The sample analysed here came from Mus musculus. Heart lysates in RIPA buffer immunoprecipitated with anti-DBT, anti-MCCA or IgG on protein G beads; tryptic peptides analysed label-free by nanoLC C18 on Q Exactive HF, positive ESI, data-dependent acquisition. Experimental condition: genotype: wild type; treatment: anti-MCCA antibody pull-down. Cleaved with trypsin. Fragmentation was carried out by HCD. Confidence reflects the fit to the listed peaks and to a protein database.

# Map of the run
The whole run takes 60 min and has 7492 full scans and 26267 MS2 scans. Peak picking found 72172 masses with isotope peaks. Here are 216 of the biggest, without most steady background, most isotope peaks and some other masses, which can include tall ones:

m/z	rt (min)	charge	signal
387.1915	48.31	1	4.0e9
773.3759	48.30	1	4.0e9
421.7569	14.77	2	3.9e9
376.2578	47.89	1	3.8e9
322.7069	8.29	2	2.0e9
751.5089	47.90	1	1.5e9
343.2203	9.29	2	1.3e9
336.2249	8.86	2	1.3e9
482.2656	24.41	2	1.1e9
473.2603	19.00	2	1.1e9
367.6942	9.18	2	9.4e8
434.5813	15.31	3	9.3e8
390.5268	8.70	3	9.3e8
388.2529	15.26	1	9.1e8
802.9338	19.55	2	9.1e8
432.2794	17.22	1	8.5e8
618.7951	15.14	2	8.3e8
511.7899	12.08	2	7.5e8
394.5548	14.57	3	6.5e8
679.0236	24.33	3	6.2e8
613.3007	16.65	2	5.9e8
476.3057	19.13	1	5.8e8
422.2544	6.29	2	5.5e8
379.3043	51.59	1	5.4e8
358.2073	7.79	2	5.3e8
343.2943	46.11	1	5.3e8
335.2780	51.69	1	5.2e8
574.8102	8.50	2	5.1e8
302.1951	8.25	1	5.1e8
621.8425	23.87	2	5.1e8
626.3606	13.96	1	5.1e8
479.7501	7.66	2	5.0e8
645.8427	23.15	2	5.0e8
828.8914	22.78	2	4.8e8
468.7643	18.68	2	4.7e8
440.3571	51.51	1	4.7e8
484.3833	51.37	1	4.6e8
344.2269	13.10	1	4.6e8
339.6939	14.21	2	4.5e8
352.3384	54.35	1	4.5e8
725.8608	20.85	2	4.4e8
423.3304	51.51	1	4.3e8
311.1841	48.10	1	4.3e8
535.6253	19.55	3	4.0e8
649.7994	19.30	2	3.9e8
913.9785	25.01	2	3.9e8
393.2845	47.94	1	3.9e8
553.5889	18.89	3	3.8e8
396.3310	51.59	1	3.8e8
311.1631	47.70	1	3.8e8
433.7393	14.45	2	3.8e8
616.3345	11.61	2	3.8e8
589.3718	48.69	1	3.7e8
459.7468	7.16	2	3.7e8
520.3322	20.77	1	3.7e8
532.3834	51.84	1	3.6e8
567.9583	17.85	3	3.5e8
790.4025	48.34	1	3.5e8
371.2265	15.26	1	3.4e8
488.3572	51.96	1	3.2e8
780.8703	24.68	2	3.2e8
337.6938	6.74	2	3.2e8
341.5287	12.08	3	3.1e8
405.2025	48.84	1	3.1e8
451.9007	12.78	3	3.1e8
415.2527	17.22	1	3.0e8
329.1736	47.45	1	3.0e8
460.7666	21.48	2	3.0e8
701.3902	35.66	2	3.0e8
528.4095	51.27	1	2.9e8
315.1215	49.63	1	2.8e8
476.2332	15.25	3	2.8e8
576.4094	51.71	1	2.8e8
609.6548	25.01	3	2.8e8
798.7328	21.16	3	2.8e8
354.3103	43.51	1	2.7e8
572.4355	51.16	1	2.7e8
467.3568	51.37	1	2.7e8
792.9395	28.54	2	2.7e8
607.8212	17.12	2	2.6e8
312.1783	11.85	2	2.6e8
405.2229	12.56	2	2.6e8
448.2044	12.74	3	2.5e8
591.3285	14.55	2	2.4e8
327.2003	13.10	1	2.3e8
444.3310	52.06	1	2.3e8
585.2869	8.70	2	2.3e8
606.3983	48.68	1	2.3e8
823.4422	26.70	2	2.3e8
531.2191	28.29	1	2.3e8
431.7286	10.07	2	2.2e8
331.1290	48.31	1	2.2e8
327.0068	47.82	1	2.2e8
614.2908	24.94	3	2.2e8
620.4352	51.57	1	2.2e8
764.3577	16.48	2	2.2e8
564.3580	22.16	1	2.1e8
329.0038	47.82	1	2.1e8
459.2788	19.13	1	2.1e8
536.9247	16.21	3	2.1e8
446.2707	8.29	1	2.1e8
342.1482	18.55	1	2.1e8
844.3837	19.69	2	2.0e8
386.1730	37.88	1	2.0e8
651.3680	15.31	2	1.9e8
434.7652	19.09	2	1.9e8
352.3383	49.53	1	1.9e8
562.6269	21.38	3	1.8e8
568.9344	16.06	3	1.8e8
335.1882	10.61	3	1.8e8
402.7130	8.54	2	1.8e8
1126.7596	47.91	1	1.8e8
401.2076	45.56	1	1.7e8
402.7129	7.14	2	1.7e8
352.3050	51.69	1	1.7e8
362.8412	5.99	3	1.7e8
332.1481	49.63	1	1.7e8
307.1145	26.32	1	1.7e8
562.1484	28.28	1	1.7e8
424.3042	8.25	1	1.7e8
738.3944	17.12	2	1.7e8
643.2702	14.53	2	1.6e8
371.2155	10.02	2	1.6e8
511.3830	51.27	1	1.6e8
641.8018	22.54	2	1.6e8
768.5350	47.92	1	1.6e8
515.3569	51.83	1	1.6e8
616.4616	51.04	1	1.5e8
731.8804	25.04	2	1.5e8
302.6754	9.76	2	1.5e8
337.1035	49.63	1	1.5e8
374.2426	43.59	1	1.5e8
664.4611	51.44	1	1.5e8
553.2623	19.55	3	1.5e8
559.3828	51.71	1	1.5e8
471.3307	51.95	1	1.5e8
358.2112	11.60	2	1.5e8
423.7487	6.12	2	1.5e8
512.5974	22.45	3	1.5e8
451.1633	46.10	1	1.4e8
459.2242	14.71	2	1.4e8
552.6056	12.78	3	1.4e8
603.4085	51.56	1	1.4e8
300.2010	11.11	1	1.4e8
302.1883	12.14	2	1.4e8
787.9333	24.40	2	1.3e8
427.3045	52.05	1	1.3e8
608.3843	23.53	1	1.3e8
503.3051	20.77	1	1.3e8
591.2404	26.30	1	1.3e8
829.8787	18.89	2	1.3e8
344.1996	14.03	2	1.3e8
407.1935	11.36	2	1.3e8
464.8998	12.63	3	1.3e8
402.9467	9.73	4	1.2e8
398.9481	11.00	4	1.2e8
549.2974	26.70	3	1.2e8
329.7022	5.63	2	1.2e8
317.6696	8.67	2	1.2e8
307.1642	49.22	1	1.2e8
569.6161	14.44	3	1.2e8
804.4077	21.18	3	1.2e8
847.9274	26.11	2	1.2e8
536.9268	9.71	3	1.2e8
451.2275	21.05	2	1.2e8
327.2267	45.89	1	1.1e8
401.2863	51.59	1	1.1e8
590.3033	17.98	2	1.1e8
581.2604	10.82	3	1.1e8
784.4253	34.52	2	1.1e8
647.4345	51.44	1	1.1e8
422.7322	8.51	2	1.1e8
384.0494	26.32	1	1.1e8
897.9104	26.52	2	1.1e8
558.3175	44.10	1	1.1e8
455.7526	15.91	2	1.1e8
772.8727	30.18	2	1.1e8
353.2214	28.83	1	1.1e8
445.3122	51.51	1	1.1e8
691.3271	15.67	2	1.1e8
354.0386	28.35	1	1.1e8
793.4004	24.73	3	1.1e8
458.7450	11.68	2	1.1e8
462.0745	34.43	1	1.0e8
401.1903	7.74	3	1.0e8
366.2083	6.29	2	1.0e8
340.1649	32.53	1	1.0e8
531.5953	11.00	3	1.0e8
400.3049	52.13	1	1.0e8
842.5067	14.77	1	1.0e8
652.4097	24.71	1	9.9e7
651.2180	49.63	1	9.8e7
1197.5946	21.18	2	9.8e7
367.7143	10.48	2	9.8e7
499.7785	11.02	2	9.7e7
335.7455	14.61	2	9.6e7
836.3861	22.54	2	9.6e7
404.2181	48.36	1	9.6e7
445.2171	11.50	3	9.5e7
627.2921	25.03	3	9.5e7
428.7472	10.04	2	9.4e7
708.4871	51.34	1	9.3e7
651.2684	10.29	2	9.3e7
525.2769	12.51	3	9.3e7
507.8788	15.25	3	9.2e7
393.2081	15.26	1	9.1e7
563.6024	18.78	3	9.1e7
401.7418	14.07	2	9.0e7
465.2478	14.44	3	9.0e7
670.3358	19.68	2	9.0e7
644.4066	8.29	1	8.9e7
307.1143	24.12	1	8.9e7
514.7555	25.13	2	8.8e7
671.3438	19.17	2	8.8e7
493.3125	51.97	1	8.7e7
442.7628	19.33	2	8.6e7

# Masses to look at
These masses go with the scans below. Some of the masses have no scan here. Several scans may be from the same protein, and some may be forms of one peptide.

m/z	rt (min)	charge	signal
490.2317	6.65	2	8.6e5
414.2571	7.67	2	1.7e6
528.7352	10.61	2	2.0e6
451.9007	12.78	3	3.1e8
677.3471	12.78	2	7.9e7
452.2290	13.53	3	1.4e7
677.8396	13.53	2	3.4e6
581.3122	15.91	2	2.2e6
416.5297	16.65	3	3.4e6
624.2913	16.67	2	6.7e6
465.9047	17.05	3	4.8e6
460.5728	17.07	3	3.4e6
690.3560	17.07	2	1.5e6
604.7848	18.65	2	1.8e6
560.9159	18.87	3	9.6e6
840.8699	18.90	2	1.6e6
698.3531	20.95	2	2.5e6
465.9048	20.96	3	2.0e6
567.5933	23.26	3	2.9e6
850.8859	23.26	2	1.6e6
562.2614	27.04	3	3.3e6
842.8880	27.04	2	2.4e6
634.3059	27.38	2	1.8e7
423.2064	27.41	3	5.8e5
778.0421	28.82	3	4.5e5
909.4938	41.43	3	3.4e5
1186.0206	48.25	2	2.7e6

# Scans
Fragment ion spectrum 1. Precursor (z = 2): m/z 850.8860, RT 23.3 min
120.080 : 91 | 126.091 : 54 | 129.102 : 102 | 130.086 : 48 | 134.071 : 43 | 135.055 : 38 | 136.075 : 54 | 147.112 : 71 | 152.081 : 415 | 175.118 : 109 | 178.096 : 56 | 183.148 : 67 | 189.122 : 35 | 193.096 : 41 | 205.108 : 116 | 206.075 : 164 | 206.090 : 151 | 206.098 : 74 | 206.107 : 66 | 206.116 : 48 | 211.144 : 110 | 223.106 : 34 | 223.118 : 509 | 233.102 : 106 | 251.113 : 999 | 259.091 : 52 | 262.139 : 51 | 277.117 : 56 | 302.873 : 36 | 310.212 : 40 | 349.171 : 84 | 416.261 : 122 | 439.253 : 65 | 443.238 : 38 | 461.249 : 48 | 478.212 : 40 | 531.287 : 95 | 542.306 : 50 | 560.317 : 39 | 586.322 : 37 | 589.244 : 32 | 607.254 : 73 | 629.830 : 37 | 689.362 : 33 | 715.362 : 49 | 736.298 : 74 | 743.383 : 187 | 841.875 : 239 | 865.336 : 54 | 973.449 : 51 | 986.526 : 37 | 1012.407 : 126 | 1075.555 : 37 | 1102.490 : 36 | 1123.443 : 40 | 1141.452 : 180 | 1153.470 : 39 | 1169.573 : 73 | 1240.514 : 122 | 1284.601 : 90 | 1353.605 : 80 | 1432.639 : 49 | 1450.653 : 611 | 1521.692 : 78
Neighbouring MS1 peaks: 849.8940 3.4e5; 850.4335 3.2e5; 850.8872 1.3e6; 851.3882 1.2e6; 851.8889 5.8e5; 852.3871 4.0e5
Likeliest peptide: (ac)-HAPLVEFEEEESDK
How sure: fairly confident
From: Methylcrotonoyl-CoA carboxylase subunit alpha, mitochondrial (Mccc1, Q99MR8)
Interpreted peaks: {"immonium F": 120.080, "y1-H2O": 129.102, "y1-NH3": 130.086, "y1": 147.112, "a1": 152.081, "PL-CO internal": 183.148, "PL internal": 211.144, "a2": 223.118, "b2-H2O": 233.102, "b2": 251.113, "EE internal": 259.091, "y2": 262.139, "EF internal": 277.117, "PLV internal": 310.212, "y3": 349.171, "PLVE internal": 439.253, "b4-H2O": 443.238, "b4": 461.249, "y4": 478.212, "b5-H2O": 542.306, "b5": 560.317, "PLVEF internal": 586.322, "y5-H2O": 589.244, "y5": 607.254, "b6": 689.362, "PLVEFE internal": 715.362, "y6": 736.298, "precursor-H2O++": 841.875, "y7": 865.336, "y8": 1012.407, "y9-H2O": 1123.443, "y9": 1141.452, "y10": 1240.514, "y11": 1353.605, "y12-H2O": 1432.639, "y12": 1450.653, "y13": 1521.692}

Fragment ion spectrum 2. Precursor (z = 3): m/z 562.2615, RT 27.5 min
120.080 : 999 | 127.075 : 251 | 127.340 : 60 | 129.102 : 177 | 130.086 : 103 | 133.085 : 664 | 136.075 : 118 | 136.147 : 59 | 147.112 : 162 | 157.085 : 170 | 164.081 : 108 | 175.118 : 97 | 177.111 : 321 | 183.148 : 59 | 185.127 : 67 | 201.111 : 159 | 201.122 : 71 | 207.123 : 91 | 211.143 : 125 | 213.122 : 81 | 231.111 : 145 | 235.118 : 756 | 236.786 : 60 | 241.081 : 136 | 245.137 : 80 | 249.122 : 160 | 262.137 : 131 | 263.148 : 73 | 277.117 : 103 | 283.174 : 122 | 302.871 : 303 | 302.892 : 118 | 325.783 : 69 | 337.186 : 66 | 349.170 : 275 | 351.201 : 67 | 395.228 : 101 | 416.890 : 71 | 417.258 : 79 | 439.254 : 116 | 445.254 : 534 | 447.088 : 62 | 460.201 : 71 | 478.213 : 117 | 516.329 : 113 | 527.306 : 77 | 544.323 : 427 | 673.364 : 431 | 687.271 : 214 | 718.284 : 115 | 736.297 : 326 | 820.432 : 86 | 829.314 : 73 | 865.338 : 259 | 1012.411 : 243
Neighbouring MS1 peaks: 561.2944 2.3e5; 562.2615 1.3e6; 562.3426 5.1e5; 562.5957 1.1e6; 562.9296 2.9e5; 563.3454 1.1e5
Relative to scan 1, this peptide measures about 15.99 Da lighter. The peaks in common include scan 1's y1, y2, y3, y4, y6, y7 and y8. Shifted by that mass: that scan's b2 to 235.118, b4 to 445.254, b5 to 544.323, b6 to 673.364.
Likeliest peptide: (+26)-HAPLVEFEEEESDK
How sure: fairly confident
From: Methylcrotonoyl-CoA carboxylase subunit alpha, mitochondrial (Mccc1, Q99MR8)
Interpreted peaks: {"immonium F": 120.080, "y1-H2O": 129.102, "y1-NH3": 130.086, "y1": 147.112, "b1": 164.081, "PL-CO internal": 183.148, "a2": 207.123, "PL internal": 211.143, "b2": 235.118, "EF-CO internal": 249.122, "y2": 262.137, "EF internal": 277.117, "b6++": 337.186, "y3": 349.170, "a4": 417.258, "PLVE internal": 439.254, "b4": 445.254, "y4-H2O": 460.201, "y4": 478.213, "a5": 516.329, "b5": 544.323, "b6": 673.364, "y6-H2O": 718.284, "y6": 736.297, "b7": 820.432, "y7": 865.338, "y8": 1012.411}

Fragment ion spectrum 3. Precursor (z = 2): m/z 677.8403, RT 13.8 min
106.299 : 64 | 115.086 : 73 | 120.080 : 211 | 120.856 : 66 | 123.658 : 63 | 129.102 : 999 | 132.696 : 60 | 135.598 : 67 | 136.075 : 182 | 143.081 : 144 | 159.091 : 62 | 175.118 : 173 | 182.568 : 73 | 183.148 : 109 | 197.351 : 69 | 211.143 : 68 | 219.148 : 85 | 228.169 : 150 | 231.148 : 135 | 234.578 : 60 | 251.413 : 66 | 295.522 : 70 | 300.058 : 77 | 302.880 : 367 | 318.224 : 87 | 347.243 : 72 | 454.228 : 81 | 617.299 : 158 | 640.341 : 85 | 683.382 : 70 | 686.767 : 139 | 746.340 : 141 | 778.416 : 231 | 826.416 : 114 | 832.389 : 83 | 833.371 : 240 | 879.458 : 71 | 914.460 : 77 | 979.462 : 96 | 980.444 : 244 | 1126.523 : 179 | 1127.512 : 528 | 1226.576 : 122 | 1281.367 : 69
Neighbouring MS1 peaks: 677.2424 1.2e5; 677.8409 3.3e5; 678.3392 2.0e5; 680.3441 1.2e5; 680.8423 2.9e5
Likeliest peptide: KVFFSEGAQAN(deam)R
How sure: tentative
Runners-up: KVFFSEGAQ(deam)ANR (tentative)
The doubt is over which residue is modified.
From: Methylcrotonoyl-CoA carboxylase subunit alpha, mitochondrial (Mccc1, Q99MR8)
Interpreted peaks, taking the likeliest candidate: {"immonium F": 120.080, "y1": 175.118, "b2-NH3": 211.143, "b2": 228.169, "a3": 347.243, "y6": 617.299, "y7": 746.340, "y8": 833.371, "y9": 980.444, "y10": 1127.512, "y11": 1226.576}

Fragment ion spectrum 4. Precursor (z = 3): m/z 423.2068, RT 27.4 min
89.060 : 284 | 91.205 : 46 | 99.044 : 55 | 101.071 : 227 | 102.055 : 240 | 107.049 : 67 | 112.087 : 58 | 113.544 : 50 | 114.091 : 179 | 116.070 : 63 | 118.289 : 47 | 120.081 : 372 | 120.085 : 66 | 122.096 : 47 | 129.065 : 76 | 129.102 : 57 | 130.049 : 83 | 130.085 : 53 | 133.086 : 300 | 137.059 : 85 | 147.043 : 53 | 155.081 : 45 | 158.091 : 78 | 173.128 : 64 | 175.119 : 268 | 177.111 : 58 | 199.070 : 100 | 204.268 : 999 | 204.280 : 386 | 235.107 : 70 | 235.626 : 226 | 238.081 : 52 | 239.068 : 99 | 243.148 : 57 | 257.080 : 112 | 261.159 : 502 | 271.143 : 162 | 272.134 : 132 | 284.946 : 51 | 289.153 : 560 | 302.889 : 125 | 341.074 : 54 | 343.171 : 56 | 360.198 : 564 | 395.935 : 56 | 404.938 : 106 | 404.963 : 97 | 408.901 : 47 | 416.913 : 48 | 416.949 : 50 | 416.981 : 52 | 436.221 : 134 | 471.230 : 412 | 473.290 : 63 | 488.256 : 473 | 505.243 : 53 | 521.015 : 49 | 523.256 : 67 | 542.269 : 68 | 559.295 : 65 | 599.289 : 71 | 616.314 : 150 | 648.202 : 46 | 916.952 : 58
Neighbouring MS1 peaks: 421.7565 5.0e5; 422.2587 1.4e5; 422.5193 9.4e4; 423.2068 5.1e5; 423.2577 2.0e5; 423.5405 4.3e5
Likeliest peptide: (ac)-VFFSEGAQANR
How sure: fairly confident
From: Methylcrotonoyl-CoA carboxylase subunit alpha, mitochondrial (Mccc1, Q99MR8)
Interpreted peaks: {"immonium Q": 101.071, "immonium E": 102.055, "immonium R-NH3": 112.087, "a1": 114.091, "immonium F": 120.081, "GA internal": 129.065, "y1-NH3": 158.091, "y1": 175.119, "FS internal": 235.107, "a2": 261.159, "b2-H2O": 271.143, "y2-NH3": 272.134, "b2": 289.153, "y3-NH3": 343.171, "y3": 360.198, "b3": 436.221, "y4-NH3": 471.230, "y4": 488.256, "b4-H2O": 505.243, "b4": 523.256, "y5-NH3": 542.269, "y5": 559.295, "y6-NH3": 599.289, "y6": 616.314}

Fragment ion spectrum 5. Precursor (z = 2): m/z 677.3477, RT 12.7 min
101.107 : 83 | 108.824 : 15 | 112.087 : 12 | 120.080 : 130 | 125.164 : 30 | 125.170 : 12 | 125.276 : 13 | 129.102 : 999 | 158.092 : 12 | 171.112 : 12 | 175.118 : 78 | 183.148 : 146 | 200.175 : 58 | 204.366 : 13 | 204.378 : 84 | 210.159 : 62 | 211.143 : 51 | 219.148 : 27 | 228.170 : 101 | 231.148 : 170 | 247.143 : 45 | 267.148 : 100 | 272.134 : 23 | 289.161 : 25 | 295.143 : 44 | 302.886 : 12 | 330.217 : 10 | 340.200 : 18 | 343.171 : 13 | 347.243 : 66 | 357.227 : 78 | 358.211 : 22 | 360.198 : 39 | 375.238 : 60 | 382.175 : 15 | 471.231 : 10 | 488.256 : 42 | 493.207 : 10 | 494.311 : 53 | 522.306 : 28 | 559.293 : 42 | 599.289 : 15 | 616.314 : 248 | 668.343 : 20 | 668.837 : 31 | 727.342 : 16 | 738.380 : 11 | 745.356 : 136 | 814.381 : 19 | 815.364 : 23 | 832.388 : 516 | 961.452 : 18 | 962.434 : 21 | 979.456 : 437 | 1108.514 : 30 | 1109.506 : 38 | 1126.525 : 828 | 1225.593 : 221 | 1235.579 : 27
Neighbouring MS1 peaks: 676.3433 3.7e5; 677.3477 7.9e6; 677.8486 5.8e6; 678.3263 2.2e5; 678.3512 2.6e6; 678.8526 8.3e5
Relative to scan 4, the neutral mass is about 86.08 Da heavier. Recurring here: scan 4's y1, y3, y4, y5 and y6. Shifted by that mass: that scan's b2 to 375.238 (b3 here), b3 to 522.306 (b4 here).
Likeliest peptide: KVFFSEGAQANR
How sure: confident
From: Methylcrotonoyl-CoA carboxylase subunit alpha, mitochondrial (Mccc1, Q99MR8)
Interpreted peaks: {"a1": 101.107, "immonium R-NH3": 112.087, "immonium F": 120.080, "y1-NH3": 158.092, "y1": 175.118, "a2": 200.175, "b2-H2O": 210.159, "b2-NH3": 211.143, "VF-CO internal": 219.148, "b2": 228.170, "VF internal": 247.143, "FF-CO internal": 267.148, "y2-NH3": 272.134, "y2": 289.161, "FF internal": 295.143, "y3-NH3": 343.171, "a3": 347.243, "b3-H2O": 357.227, "b3-NH3": 358.211, "y3": 360.198, "b3": 375.238, "FFS internal": 382.175, "y4-NH3": 471.231, "y4": 488.256, "a4": 494.311, "b4": 522.306, "y5": 559.293, "y6-NH3": 599.289, "y6": 616.314, "precursor-H2O++": 668.343, "precursor-NH3++": 668.837, "y7-H2O": 727.342, "b6": 738.380, "y7": 745.356, "y8-H2O": 814.381, "y8-NH3": 815.364, "y8": 832.388, "y9-H2O": 961.452, "y9-NH3": 962.434, "y9": 979.456, "y10-H2O": 1108.514, "y10-NH3": 1109.506, "y10": 1126.525, "y11": 1225.593}

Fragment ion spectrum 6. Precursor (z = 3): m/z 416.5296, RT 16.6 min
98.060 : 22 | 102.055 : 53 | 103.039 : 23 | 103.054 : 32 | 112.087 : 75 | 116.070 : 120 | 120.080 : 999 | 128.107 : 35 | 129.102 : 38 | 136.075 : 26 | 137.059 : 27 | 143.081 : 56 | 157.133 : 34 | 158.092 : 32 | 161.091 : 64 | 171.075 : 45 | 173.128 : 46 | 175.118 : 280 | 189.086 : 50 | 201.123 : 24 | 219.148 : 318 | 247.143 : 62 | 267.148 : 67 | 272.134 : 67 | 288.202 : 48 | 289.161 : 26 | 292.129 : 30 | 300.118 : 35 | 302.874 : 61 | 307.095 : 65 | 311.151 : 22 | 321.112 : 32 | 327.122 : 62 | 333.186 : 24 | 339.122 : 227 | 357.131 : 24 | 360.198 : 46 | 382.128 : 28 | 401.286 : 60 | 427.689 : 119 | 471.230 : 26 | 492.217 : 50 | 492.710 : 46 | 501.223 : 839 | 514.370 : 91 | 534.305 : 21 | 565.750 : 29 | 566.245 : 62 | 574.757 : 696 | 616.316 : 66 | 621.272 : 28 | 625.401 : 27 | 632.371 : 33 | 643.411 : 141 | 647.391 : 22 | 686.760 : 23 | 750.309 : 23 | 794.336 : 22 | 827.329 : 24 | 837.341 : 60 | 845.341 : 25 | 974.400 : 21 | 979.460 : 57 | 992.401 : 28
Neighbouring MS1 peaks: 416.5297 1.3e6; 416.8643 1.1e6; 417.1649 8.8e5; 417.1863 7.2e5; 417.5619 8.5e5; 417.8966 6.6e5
Compared with scan 4, this peptide measures about 20.03 Da lighter. Recurring here: that scan's y1, y3 and y6.
Likeliest peptide: VFFSEGAQANR + a sodium ion in place of a proton (+21.982 Da) (site open)
How sure: fairly confident
From: Methylcrotonoyl-CoA carboxylase subunit alpha, mitochondrial (Mccc1, Q99MR8)
Interpreted peaks: {"immonium R-NH3": 112.087, "immonium F": 120.080, "y1-NH3": 158.092, "y1": 175.118, "a2": 219.148, "b2": 247.143, "y2-NH3": 272.134, "y2": 289.161, "y3": 360.198, "y8++": 427.689, "y4-NH3": 471.230, "y9-H2O++": 492.217, "y9-NH3++": 492.710, "y9++": 501.223, "y10-H2O++": 565.750, "y10-NH3++": 566.245, "y10++": 574.757, "y6": 616.316, "y7-NH3": 750.309, "y8-NH3": 837.341}

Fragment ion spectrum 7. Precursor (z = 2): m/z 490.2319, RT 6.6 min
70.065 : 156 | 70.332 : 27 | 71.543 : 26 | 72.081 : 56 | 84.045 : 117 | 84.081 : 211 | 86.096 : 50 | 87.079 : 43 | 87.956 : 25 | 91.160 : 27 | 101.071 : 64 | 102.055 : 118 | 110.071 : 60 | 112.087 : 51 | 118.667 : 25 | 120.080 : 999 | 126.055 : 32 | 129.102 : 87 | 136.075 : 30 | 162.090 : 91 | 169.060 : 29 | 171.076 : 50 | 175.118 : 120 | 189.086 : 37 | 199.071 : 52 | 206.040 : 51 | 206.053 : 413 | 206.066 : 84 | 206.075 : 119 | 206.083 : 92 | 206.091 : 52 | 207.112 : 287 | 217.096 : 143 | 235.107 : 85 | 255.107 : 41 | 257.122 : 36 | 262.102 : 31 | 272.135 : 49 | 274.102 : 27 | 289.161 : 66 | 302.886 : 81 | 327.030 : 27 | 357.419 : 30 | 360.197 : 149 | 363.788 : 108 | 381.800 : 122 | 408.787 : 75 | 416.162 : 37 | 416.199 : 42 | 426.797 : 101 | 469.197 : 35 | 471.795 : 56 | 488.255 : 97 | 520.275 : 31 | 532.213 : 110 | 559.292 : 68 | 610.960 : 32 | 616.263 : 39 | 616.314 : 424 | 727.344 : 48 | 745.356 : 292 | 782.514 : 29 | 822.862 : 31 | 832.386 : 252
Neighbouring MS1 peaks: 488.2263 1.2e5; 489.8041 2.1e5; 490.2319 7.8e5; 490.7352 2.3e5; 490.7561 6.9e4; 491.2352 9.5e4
Relative to scan 5, the neutral mass is about 374.23 Da lighter. The peaks in common include scan 5's y1, y2, y3, y4, y5, y6, y7 and y8.
Likeliest peptide: FSEGAQANR
How sure: confident
From: Methylcrotonoyl-CoA carboxylase subunit alpha, mitochondrial (Mccc1, Q99MR8)
Interpreted peaks: {"immonium E-H2O": 84.045, "immonium Q": 101.071, "immonium E": 102.055, "immonium R-NH3": 112.087, "immonium F": 120.080, "y1": 175.118, "a2": 207.112, "b2-H2O": 217.096, "b2": 235.107, "GAQ internal": 257.122, "y2-NH3": 272.135, "SEG internal": 274.102, "y2": 289.161, "y3": 360.197, "y4": 488.255, "y5": 559.292, "y6": 616.314, "y7-H2O": 727.344, "y7": 745.356, "y8": 832.386}

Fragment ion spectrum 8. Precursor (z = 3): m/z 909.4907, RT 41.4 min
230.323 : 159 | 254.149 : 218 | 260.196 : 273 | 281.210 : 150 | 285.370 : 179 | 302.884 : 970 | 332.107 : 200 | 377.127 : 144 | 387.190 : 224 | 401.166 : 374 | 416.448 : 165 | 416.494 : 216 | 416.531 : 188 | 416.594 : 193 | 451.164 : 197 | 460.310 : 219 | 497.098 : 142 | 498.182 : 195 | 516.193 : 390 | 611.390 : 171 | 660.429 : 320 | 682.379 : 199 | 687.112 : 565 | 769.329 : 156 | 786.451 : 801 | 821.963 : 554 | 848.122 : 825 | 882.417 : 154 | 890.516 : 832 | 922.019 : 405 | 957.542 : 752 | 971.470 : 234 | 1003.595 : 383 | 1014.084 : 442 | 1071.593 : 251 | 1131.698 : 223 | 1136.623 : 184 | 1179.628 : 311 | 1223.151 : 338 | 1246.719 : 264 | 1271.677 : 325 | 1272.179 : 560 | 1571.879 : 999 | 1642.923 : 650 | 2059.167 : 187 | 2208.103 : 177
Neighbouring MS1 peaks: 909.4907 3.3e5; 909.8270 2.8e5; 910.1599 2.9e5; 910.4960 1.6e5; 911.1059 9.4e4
Likeliest peptide: ALPSSEDLASLAPDLDKITESLSLLK
How sure: confident
From: Dynamin-like GTPase OPA1, mitochondrial (Opa1, P58281)
Interpreted peaks: {"y2": 260.196, "SED internal": 332.107, "PSSE internal": 401.166, "y4": 460.310, "PSSED internal": 516.193, "y6": 660.429, "PDLDKI internal": 682.379, "y14++": 786.451, "y15++": 821.963, "y24+++": 848.122, "y8": 890.516, "y17++": 922.019, "y18++": 957.542, "b10": 971.470, "y9": 1003.595, "y19++": 1014.084, "y20++": 1071.593, "y10": 1131.698, "y22++": 1179.628, "y23++": 1223.151, "y11": 1246.719, "y24++": 1271.677, "y24++ isotope": 1272.179, "y14": 1571.879, "y15": 1642.923}

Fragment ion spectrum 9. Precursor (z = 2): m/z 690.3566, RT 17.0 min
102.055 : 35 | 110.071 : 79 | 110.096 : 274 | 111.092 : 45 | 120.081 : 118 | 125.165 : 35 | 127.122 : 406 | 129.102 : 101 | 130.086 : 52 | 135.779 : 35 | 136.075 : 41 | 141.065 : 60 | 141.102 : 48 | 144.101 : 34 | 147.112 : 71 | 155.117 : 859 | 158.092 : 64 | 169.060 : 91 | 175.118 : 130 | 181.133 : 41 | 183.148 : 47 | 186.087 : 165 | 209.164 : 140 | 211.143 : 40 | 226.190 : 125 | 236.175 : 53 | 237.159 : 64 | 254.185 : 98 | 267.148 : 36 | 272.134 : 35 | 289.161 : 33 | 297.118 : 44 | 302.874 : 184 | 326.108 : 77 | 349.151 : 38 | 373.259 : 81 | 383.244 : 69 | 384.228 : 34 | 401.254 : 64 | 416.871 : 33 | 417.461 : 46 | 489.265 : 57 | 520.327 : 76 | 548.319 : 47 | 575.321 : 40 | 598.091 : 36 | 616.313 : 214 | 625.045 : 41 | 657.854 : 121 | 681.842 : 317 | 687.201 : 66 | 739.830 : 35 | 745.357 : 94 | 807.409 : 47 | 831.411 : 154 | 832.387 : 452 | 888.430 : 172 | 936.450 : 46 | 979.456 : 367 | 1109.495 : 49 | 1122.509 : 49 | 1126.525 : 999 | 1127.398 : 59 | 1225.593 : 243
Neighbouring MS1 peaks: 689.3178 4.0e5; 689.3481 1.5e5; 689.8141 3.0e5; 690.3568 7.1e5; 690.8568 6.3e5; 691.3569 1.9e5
Relative to scan 5, this peptide measures about 26.02 Da heavier. The peaks in common include scan 5's y1, y2, y6, y7, y8, y9, y10 and y11. Shifted by that mass: that scan's b2 to 254.185, b3 to 401.254, b4 to 548.319.
Likeliest peptide: (+26)-KVFFSEGAQANR
How sure: fairly confident
From: Methylcrotonoyl-CoA carboxylase subunit alpha, mitochondrial (Mccc1, Q99MR8)
Interpreted peaks: {"immonium E": 102.055, "immonium F": 120.081, "a1": 127.122, "b1": 155.117, "y1-NH3": 158.092, "y1": 175.118, "AN internal": 186.087, "a2": 226.190, "b2-H2O": 236.175, "b2-NH3": 237.159, "b2": 254.185, "y2-NH3": 272.134, "y2": 289.161, "a3": 373.259, "b3-H2O": 383.244, "b3-NH3": 384.228, "b3": 401.254, "a4": 520.327, "b4": 548.319, "y6": 616.313, "precursor-NH3++": 681.842, "y7": 745.357, "y8": 832.387, "y9": 979.456, "y10-NH3": 1109.495, "y10": 1126.525, "y11": 1225.593}

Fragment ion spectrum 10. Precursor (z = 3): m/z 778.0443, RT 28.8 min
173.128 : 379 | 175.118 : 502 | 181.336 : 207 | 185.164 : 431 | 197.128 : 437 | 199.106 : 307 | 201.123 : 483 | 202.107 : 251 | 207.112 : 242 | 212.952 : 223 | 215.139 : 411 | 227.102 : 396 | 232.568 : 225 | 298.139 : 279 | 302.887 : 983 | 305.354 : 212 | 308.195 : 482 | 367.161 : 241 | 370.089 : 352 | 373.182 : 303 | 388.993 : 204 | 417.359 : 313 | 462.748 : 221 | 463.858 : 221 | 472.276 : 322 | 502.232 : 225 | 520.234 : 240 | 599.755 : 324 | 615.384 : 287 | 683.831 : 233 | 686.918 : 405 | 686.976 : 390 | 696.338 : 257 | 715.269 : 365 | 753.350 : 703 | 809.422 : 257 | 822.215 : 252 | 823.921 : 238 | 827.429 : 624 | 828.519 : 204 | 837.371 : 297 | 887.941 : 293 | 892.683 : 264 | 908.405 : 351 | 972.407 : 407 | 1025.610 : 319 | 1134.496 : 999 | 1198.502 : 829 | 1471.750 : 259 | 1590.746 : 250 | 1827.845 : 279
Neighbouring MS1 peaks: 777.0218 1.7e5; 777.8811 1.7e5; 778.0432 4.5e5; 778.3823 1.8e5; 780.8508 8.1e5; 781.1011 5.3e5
Likeliest peptide: SLAM(ox)TPPLPPLPEASVYDM(ox)DR
How sure: fairly confident
From: Sorbin and SH3 domain containing 1 (Sorbs1, A0A668KL65)
Interpreted peaks: {"a2": 173.128, "y1": 175.118, "b2": 201.123, "PEA internal": 298.139, "PPL internal": 308.195, "y3-CH4SO": 373.182, "b5-H2O": 502.232, "y10++": 599.755, "PPLPPL internal": 615.384, "b7-H2O": 696.338, "y5": 715.269, "y13++": 753.350, "b8-H2O": 809.422, "b8": 827.429, "y7-CH4SO": 837.371, "y8-CH4SO": 908.405, "y8": 972.407, "y10-CH4SO": 1134.496, "y10": 1198.502}

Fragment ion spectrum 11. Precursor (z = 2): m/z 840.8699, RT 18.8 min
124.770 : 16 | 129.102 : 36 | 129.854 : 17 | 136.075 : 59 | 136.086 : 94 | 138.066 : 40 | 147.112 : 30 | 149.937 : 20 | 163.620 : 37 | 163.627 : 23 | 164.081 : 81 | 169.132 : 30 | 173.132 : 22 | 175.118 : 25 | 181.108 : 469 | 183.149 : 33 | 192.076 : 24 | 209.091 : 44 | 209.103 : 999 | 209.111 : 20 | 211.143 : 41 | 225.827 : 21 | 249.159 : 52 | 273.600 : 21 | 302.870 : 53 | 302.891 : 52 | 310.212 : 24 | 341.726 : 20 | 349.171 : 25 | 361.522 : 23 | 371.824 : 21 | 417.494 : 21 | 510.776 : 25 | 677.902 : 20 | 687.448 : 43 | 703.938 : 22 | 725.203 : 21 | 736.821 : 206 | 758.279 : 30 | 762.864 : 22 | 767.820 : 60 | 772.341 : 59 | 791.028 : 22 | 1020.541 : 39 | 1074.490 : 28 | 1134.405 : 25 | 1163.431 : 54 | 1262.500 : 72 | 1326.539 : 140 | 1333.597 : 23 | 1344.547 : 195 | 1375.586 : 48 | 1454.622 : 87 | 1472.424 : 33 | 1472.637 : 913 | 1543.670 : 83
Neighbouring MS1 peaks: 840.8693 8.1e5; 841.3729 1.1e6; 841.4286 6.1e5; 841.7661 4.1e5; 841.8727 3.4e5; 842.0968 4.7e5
Likeliest peptide: HAPLVEFEEEESDK plus a sodium ion in place of a proton (+21.982 Da), site not determined
How sure: fairly confident
From: Methylcrotonoyl-CoA carboxylase subunit alpha, mitochondrial (Mccc1, Q99MR8)
Interpreted peaks: {"y1-H2O": 129.102, "y1": 147.112, "a2": 181.108, "PL-CO internal": 183.149, "b2": 209.103, "PL internal": 211.143, "PLV internal": 310.212, "y3": 349.171, "y12++": 736.821, "y6": 758.279, "b13++": 767.820, "y13++": 772.341, "b9": 1074.490, "y9": 1163.431, "y10": 1262.500, "y11": 1375.586, "y12-H2O": 1454.622, "y12": 1472.637, "y13": 1543.670}

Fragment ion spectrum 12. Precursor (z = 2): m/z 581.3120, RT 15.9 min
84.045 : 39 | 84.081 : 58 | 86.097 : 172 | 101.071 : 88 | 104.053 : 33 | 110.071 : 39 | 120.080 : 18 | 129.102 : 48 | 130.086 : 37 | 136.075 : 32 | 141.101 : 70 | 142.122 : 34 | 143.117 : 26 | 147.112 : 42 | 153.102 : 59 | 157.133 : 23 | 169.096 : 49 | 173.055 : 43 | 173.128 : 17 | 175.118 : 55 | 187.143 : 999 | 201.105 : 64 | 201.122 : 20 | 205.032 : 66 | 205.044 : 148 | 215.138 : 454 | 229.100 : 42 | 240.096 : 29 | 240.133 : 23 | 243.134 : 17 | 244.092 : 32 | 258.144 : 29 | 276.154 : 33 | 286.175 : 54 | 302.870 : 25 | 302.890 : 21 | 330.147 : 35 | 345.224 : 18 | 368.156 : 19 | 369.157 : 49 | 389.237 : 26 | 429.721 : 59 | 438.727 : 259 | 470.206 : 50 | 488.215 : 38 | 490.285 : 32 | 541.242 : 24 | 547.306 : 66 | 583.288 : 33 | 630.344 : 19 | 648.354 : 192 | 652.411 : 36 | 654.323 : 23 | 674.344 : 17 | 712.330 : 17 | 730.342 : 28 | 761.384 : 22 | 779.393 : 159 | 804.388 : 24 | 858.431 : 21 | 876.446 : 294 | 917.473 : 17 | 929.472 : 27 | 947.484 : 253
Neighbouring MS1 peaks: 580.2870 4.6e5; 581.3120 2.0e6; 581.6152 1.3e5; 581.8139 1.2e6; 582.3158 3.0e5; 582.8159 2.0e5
Likeliest peptide: TIAPMTGTIEK
How sure: confident
From: Methylcrotonoyl-CoA carboxylase subunit alpha, mitochondrial (Mccc1, Q99MR8)
Interpreted peaks: {"immonium E-H2O": 84.045, "immonium K-NH3": 84.081, "immonium L/I": 86.097, "immonium M": 104.053, "y1-H2O": 129.102, "y1-NH3": 130.086, "AP-CO internal": 141.101, "y1": 147.112, "AP internal": 169.096, "a2": 187.143, "PM-CO internal": 201.105, "b2": 215.138, "PM internal": 229.100, "IE internal": 243.134, "y2-H2O": 258.144, "y2": 276.154, "b3": 286.175, "PMT internal": 330.147, "y3": 389.237, "y8-H2O++": 429.721, "y8++": 438.727, "PMTGT internal": 488.215, "y4": 490.285, "y5": 547.306, "y6-H2O": 630.344, "y6": 648.354, "b7-H2O": 654.323, "y7-H2O": 761.384, "y7": 779.393, "y8-H2O": 858.431, "y8": 876.446, "y9-H2O": 929.472, "y9": 947.484}

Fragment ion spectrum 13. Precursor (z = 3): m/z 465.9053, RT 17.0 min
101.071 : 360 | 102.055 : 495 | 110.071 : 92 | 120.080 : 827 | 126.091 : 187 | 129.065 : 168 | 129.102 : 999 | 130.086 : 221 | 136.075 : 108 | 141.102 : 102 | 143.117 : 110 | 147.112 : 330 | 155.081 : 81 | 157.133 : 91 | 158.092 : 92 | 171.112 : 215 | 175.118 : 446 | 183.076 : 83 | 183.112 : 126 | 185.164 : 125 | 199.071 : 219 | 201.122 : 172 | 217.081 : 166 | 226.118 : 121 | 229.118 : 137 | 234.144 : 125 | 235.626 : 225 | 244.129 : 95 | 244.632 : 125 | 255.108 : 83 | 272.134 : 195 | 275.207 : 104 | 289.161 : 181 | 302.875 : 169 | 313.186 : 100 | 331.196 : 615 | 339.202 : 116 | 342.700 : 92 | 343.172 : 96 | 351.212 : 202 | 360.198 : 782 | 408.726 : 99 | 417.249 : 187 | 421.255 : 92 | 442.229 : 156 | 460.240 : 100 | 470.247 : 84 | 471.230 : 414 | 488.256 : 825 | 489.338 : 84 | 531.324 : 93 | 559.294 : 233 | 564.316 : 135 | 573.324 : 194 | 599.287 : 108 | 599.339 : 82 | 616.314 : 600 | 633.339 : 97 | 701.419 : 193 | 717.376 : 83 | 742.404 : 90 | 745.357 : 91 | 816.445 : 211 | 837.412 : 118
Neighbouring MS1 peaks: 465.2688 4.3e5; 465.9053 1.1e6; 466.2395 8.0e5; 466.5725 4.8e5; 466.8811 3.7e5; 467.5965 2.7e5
Against scan 5, this peptide measures about 42.01 Da heavier. Shared peaks include scan 5's y1, y2, y3, y4, y5, y6 and y7. Moved by the same mass: that scan's b3 to 417.249, b4 to 564.316.
Likeliest peptide: (ac)-KVFFSEGAQANR
How sure: leaning
From: Methylcrotonoyl-CoA carboxylase subunit alpha, mitochondrial (Mccc1, Q99MR8), if the peptide is right
Interpreted peaks: {"immonium Q": 101.071, "immonium E": 102.055, "immonium F": 120.080, "GA internal": 129.065, "a1": 143.117, "y1-NH3": 158.092, "b1": 171.112, "y1": 175.118, "SE-H2O internal": 199.071, "SE internal": 217.081, "y4++": 244.632, "y2-NH3": 272.134, "y2": 289.161, "y3-NH3": 343.172, "y3": 360.198, "b3": 417.249, "y4-H2O": 470.247, "y4-NH3": 471.230, "y4": 488.256, "y5": 559.294, "b4": 564.316, "y6-NH3": 599.287, "y6": 616.314, "b5-H2O": 633.339, "y7": 745.357, "b7": 837.412}

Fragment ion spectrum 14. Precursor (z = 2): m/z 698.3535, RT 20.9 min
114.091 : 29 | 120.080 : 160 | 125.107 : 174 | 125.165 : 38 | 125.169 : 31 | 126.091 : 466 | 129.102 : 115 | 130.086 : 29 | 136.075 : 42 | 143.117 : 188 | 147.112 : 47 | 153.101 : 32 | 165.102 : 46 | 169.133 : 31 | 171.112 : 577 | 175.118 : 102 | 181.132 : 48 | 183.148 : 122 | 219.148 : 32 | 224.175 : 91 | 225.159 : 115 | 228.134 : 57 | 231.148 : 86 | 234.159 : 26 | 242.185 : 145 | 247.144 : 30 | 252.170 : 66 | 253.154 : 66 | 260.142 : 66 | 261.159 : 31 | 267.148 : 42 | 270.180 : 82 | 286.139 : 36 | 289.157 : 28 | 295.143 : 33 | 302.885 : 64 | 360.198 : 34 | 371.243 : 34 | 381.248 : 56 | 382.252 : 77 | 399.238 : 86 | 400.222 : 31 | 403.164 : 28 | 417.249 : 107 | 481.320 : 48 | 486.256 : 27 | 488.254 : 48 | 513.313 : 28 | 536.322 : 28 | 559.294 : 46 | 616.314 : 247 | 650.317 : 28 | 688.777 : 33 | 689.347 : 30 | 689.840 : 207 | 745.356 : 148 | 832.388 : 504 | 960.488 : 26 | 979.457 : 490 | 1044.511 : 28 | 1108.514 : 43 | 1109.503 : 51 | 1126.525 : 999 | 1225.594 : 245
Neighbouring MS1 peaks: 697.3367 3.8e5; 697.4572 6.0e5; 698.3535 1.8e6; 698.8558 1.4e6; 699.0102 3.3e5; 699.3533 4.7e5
Against scan 5, the neutral mass is about 42.01 Da heavier. The peaks in common include that scan's y4, y5, y6, y7, y8, y9, y10 and y11. Shifted by that mass: that scan's b2 to 270.180, b3 to 417.249.
Likeliest peptide: (ac)-KVFFSEGAQANR
How sure: fairly confident
From: Methylcrotonoyl-CoA carboxylase subunit alpha, mitochondrial (Mccc1, Q99MR8)
Interpreted peaks: {"immonium F": 120.080, "a1": 143.117, "b1": 171.112, "y1": 175.118, "VF-CO internal": 219.148, "a2": 242.185, "VF internal": 247.144, "b2-H2O": 252.170, "b2-NH3": 253.154, "FF-CO internal": 267.148, "b2": 270.180, "y2": 289.157, "FF internal": 295.143, "y3": 360.198, "b3-H2O": 399.238, "b3-NH3": 400.222, "b3": 417.249, "y4": 488.254, "y5": 559.294, "y6": 616.314, "precursor-H2O++": 689.347, "precursor-NH3++": 689.840, "y7": 745.356, "y8": 832.388, "y9": 979.457, "y10-H2O": 1108.514, "y10-NH3": 1109.503, "y10": 1126.525, "y11": 1225.594}

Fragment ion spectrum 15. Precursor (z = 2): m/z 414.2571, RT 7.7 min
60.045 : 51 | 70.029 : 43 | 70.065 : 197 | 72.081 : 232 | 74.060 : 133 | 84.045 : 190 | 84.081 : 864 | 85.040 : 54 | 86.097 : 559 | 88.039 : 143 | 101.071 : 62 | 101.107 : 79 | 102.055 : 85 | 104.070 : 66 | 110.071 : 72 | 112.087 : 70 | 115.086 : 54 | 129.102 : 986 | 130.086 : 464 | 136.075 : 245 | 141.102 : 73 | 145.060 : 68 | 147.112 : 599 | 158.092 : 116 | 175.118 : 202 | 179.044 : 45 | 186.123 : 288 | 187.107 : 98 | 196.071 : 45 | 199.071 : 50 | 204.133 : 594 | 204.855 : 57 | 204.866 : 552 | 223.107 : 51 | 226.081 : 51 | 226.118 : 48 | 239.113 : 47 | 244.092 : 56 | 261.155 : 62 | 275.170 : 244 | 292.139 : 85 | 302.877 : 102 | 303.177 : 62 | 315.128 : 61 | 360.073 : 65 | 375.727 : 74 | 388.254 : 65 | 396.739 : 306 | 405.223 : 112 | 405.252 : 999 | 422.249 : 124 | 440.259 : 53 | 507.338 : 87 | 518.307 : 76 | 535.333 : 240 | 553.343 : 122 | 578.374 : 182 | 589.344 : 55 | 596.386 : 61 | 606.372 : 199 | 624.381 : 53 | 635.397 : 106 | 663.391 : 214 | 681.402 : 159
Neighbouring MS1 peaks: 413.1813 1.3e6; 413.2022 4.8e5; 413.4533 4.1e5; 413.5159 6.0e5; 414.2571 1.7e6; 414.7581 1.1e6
Likeliest peptide: (ac)-AIGRIAGK
How sure: fairly confident
From: RNA-binding protein PNO1 (Pno1, Q9CPS7)
Interpreted peaks: {"immonium K-NH3": 84.081, "immonium L/I": 86.097, "immonium K": 101.107, "immonium R-NH3": 112.087, "y1-H2O": 129.102, "y1-NH3": 130.086, "y1": 147.112, "y2-H2O": 186.123, "y2-NH3": 187.107, "y2": 204.133, "y3": 275.170, "y4": 388.254, "precursor-H2O++": 405.252, "b4-H2O": 422.249, "b4": 440.259, "b5-H2O": 535.333, "b5": 553.343, "a6": 596.386, "b6-H2O": 606.372, "b6": 624.381, "b7-H2O": 663.391, "b7": 681.402}

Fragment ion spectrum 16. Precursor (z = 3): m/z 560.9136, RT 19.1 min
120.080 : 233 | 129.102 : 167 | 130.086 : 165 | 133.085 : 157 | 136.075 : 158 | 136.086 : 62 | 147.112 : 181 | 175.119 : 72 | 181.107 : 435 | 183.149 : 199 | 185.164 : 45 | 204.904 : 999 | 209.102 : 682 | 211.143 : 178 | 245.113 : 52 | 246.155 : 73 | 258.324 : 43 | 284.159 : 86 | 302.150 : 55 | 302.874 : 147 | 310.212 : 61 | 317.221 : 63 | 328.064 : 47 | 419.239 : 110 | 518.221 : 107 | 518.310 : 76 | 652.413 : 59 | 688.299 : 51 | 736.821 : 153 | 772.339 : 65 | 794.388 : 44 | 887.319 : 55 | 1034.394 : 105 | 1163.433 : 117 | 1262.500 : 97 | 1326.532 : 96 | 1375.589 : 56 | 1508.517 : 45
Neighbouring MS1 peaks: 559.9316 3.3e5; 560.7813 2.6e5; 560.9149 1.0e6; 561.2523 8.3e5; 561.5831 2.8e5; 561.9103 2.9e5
The same neutral mass as scan 11, in a different charge state and at about the same time. A modification may sit on another residue here, which would move the fragments between the two sites. Shared peaks include scan 11's b2, y1, y9, y10, y11, y12++ and y13++.
Likeliest peptide: HAPLVEFEEEESDK, carrying a sodium ion in place of a proton (+21.982 Da) at an undetermined site
How sure: fairly confident
From: Methylcrotonoyl-CoA carboxylase subunit alpha, mitochondrial (Mccc1, Q99MR8)
Interpreted peaks: {"immonium F": 120.080, "y1-H2O": 129.102, "y1-NH3": 130.086, "y1": 147.112, "a2": 181.107, "PL-CO internal": 183.149, "b2": 209.102, "PL internal": 211.143, "y2-NH3": 245.113, "PLV internal": 310.212, "b4": 419.239, "b5": 518.310, "y11++": 688.299, "y12++": 736.821, "y13++": 772.339, "y7": 887.319, "y8": 1034.394, "y9": 1163.433, "y10": 1262.500, "y11": 1375.589}

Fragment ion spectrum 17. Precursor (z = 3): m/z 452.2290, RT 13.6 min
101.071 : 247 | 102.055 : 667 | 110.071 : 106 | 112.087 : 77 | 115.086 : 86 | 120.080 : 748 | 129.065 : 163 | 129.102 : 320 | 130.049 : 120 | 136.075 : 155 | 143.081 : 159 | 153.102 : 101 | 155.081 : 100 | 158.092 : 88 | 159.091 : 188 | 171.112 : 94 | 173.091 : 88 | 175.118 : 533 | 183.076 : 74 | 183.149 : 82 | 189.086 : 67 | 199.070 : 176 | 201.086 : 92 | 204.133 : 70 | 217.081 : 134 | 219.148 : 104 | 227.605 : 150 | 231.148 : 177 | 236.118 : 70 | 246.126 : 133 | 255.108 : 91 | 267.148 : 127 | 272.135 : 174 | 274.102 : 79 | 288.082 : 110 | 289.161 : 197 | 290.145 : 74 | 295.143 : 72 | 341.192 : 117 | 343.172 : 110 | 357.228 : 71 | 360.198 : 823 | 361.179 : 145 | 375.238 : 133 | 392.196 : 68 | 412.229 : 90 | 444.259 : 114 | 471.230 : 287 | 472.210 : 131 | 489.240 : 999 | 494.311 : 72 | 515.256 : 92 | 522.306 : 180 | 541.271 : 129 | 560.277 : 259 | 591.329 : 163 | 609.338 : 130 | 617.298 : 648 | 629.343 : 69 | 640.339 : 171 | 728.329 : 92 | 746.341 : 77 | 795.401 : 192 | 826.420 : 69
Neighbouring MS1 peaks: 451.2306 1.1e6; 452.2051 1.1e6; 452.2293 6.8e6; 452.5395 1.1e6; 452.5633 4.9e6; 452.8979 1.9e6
Relative to scan 5, the neutral mass is about 0.98 Da heavier. Shared peaks include that scan's b3, b4, y1, y2 and y3. Moved by the same mass: scan 5's y4 to 489.240, y5 to 560.277, y6 to 617.298, y7 to 746.341.
Likeliest peptide: KVFFSEGAQ(deam)ANR
How sure: fairly confident
From: Methylcrotonoyl-CoA carboxylase subunit alpha, mitochondrial (Mccc1, Q99MR8)
Interpreted peaks: {"GA-CO internal": 101.071, "immonium E": 102.055, "immonium R-NH3": 112.087, "immonium F": 120.080, "GA internal": 129.065, "y1-NH3": 158.092, "AQ(deam)-CO internal": 173.091, "y1": 175.118, "SE-CO internal": 189.086, "SE-H2O internal": 199.070, "AQ(deam) internal": 201.086, "SE internal": 217.081, "FF-CO internal": 267.148, "y2-NH3": 272.135, "SEG internal": 274.102, "y2": 289.161, "FF internal": 295.143, "y3-NH3": 343.172, "b3-H2O": 357.228, "y3": 360.198, "b6-NH3++": 361.179, "b3": 375.238, "y4-H2O": 471.230, "y4-NH3": 472.210, "y4": 489.240, "a4": 494.311, "b4": 522.306, "y5": 560.277, "b5-H2O": 591.329, "b5": 609.338, "y6": 617.298, "y7-H2O": 728.329, "y7": 746.341, "b7": 795.401}

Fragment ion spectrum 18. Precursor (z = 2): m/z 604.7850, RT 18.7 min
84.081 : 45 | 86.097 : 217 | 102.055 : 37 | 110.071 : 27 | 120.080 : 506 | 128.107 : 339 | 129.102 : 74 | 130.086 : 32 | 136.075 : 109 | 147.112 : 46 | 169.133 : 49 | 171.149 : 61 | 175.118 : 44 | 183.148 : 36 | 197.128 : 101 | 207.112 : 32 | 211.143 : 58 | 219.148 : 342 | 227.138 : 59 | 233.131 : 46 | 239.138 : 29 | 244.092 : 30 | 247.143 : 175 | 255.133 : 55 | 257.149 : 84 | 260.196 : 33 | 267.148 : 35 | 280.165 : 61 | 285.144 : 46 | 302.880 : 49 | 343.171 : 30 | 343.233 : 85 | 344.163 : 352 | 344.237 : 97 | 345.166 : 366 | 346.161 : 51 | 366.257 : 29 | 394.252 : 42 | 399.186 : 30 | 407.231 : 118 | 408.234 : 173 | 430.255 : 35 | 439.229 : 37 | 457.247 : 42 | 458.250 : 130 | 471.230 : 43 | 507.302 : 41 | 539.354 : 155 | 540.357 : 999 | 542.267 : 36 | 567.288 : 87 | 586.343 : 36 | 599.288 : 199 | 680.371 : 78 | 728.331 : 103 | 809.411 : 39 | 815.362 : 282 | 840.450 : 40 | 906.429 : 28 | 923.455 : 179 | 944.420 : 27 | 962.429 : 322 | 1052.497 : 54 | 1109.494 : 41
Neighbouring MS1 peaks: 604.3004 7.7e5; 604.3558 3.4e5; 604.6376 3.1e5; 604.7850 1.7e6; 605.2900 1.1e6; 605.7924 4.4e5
Likeliest peptide: VFFSEGAQAN(-nh3)R
How sure: leaning
Runners-up: VFFSEGAQ(-nh3)ANR (doubtful)
The doubt is over which residue is modified.
From: Methylcrotonoyl-CoA carboxylase subunit alpha, mitochondrial (Mccc1, Q99MR8), if the peptide is right
Interpreted peaks, taking the likeliest candidate: {"immonium E": 102.055, "immonium F": 120.080, "y1": 175.118, "a2": 219.148, "b2": 247.143, "y3": 343.171, "y4": 471.230, "y5": 542.267, "y6": 599.288, "y7": 728.331, "y8": 815.362, "y9-H2O": 944.420, "y9": 962.429, "y10": 1109.494}

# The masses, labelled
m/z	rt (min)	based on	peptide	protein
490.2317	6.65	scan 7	FSEGAQANR	Mccc1
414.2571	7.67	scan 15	(ac)-AIGRIAGK	Pno1
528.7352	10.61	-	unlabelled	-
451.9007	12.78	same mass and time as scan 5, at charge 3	KVFFSEGAQANR	Mccc1
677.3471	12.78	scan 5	KVFFSEGAQANR	Mccc1
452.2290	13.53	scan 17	KVFFSEGAQ(deam)ANR	Mccc1
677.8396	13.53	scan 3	KVFFSEGAQAN(deam)R (site uncertain)	Mccc1
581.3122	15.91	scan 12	TIAPMTGTIEK	Mccc1
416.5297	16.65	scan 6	VFFSEGAQANR with a sodium ion in place of a proton (+21.982 Da) (unlocalised)	Mccc1
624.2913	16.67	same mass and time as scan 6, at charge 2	VFFSEGAQANR, carrying a sodium ion in place of a proton (+21.982 Da) at an undetermined site	Mccc1
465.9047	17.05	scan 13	(ac)-KVFFSEGAQANR (uncertain)	Mccc1, if the peptide is right
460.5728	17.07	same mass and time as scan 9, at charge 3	(+26)-KVFFSEGAQANR	Mccc1
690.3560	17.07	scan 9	(+26)-KVFFSEGAQANR	Mccc1
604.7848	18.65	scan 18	VFFSEGAQAN(-nh3)R (uncertain)	Mccc1, if the peptide is right
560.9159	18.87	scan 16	HAPLVEFEEEESDK with a sodium ion in place of a proton (+21.982 Da) (unlocalised)	Mccc1
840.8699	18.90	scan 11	HAPLVEFEEEESDK plus a sodium ion in place of a proton (+21.982 Da), site not determined	Mccc1
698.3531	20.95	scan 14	(ac)-KVFFSEGAQANR	Mccc1
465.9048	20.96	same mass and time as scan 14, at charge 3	(ac)-KVFFSEGAQANR	Mccc1
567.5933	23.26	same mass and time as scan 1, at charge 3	(ac)-HAPLVEFEEEESDK	Mccc1
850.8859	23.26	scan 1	(ac)-HAPLVEFEEEESDK	Mccc1
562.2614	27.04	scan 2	(+26)-HAPLVEFEEEESDK	Mccc1
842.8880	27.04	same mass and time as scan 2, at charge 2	(+26)-HAPLVEFEEEESDK	Mccc1
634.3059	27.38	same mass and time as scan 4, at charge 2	(ac)-VFFSEGAQANR	Mccc1
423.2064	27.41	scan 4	(ac)-VFFSEGAQANR	Mccc1
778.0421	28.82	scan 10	SLAM(ox)TPPLPPLPEASVYDM(ox)DR	Sorbs1
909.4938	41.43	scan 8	ALPSSEDLASLAPDLDKITESLSLLK	Opa1
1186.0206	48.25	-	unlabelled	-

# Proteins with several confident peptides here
- Scans 1, 2, 3, 4, 5, 6, 7, 9, 11, 12, 14, 16 and 17: 5 peptides of Methylcrotonoyl-CoA carboxylase subunit alpha, mitochondrial (Mccc1, Q99MR8). These scans cover residues 645-655 and 692-717 of its 717 residues. Scans 13 and 18 may belong here too.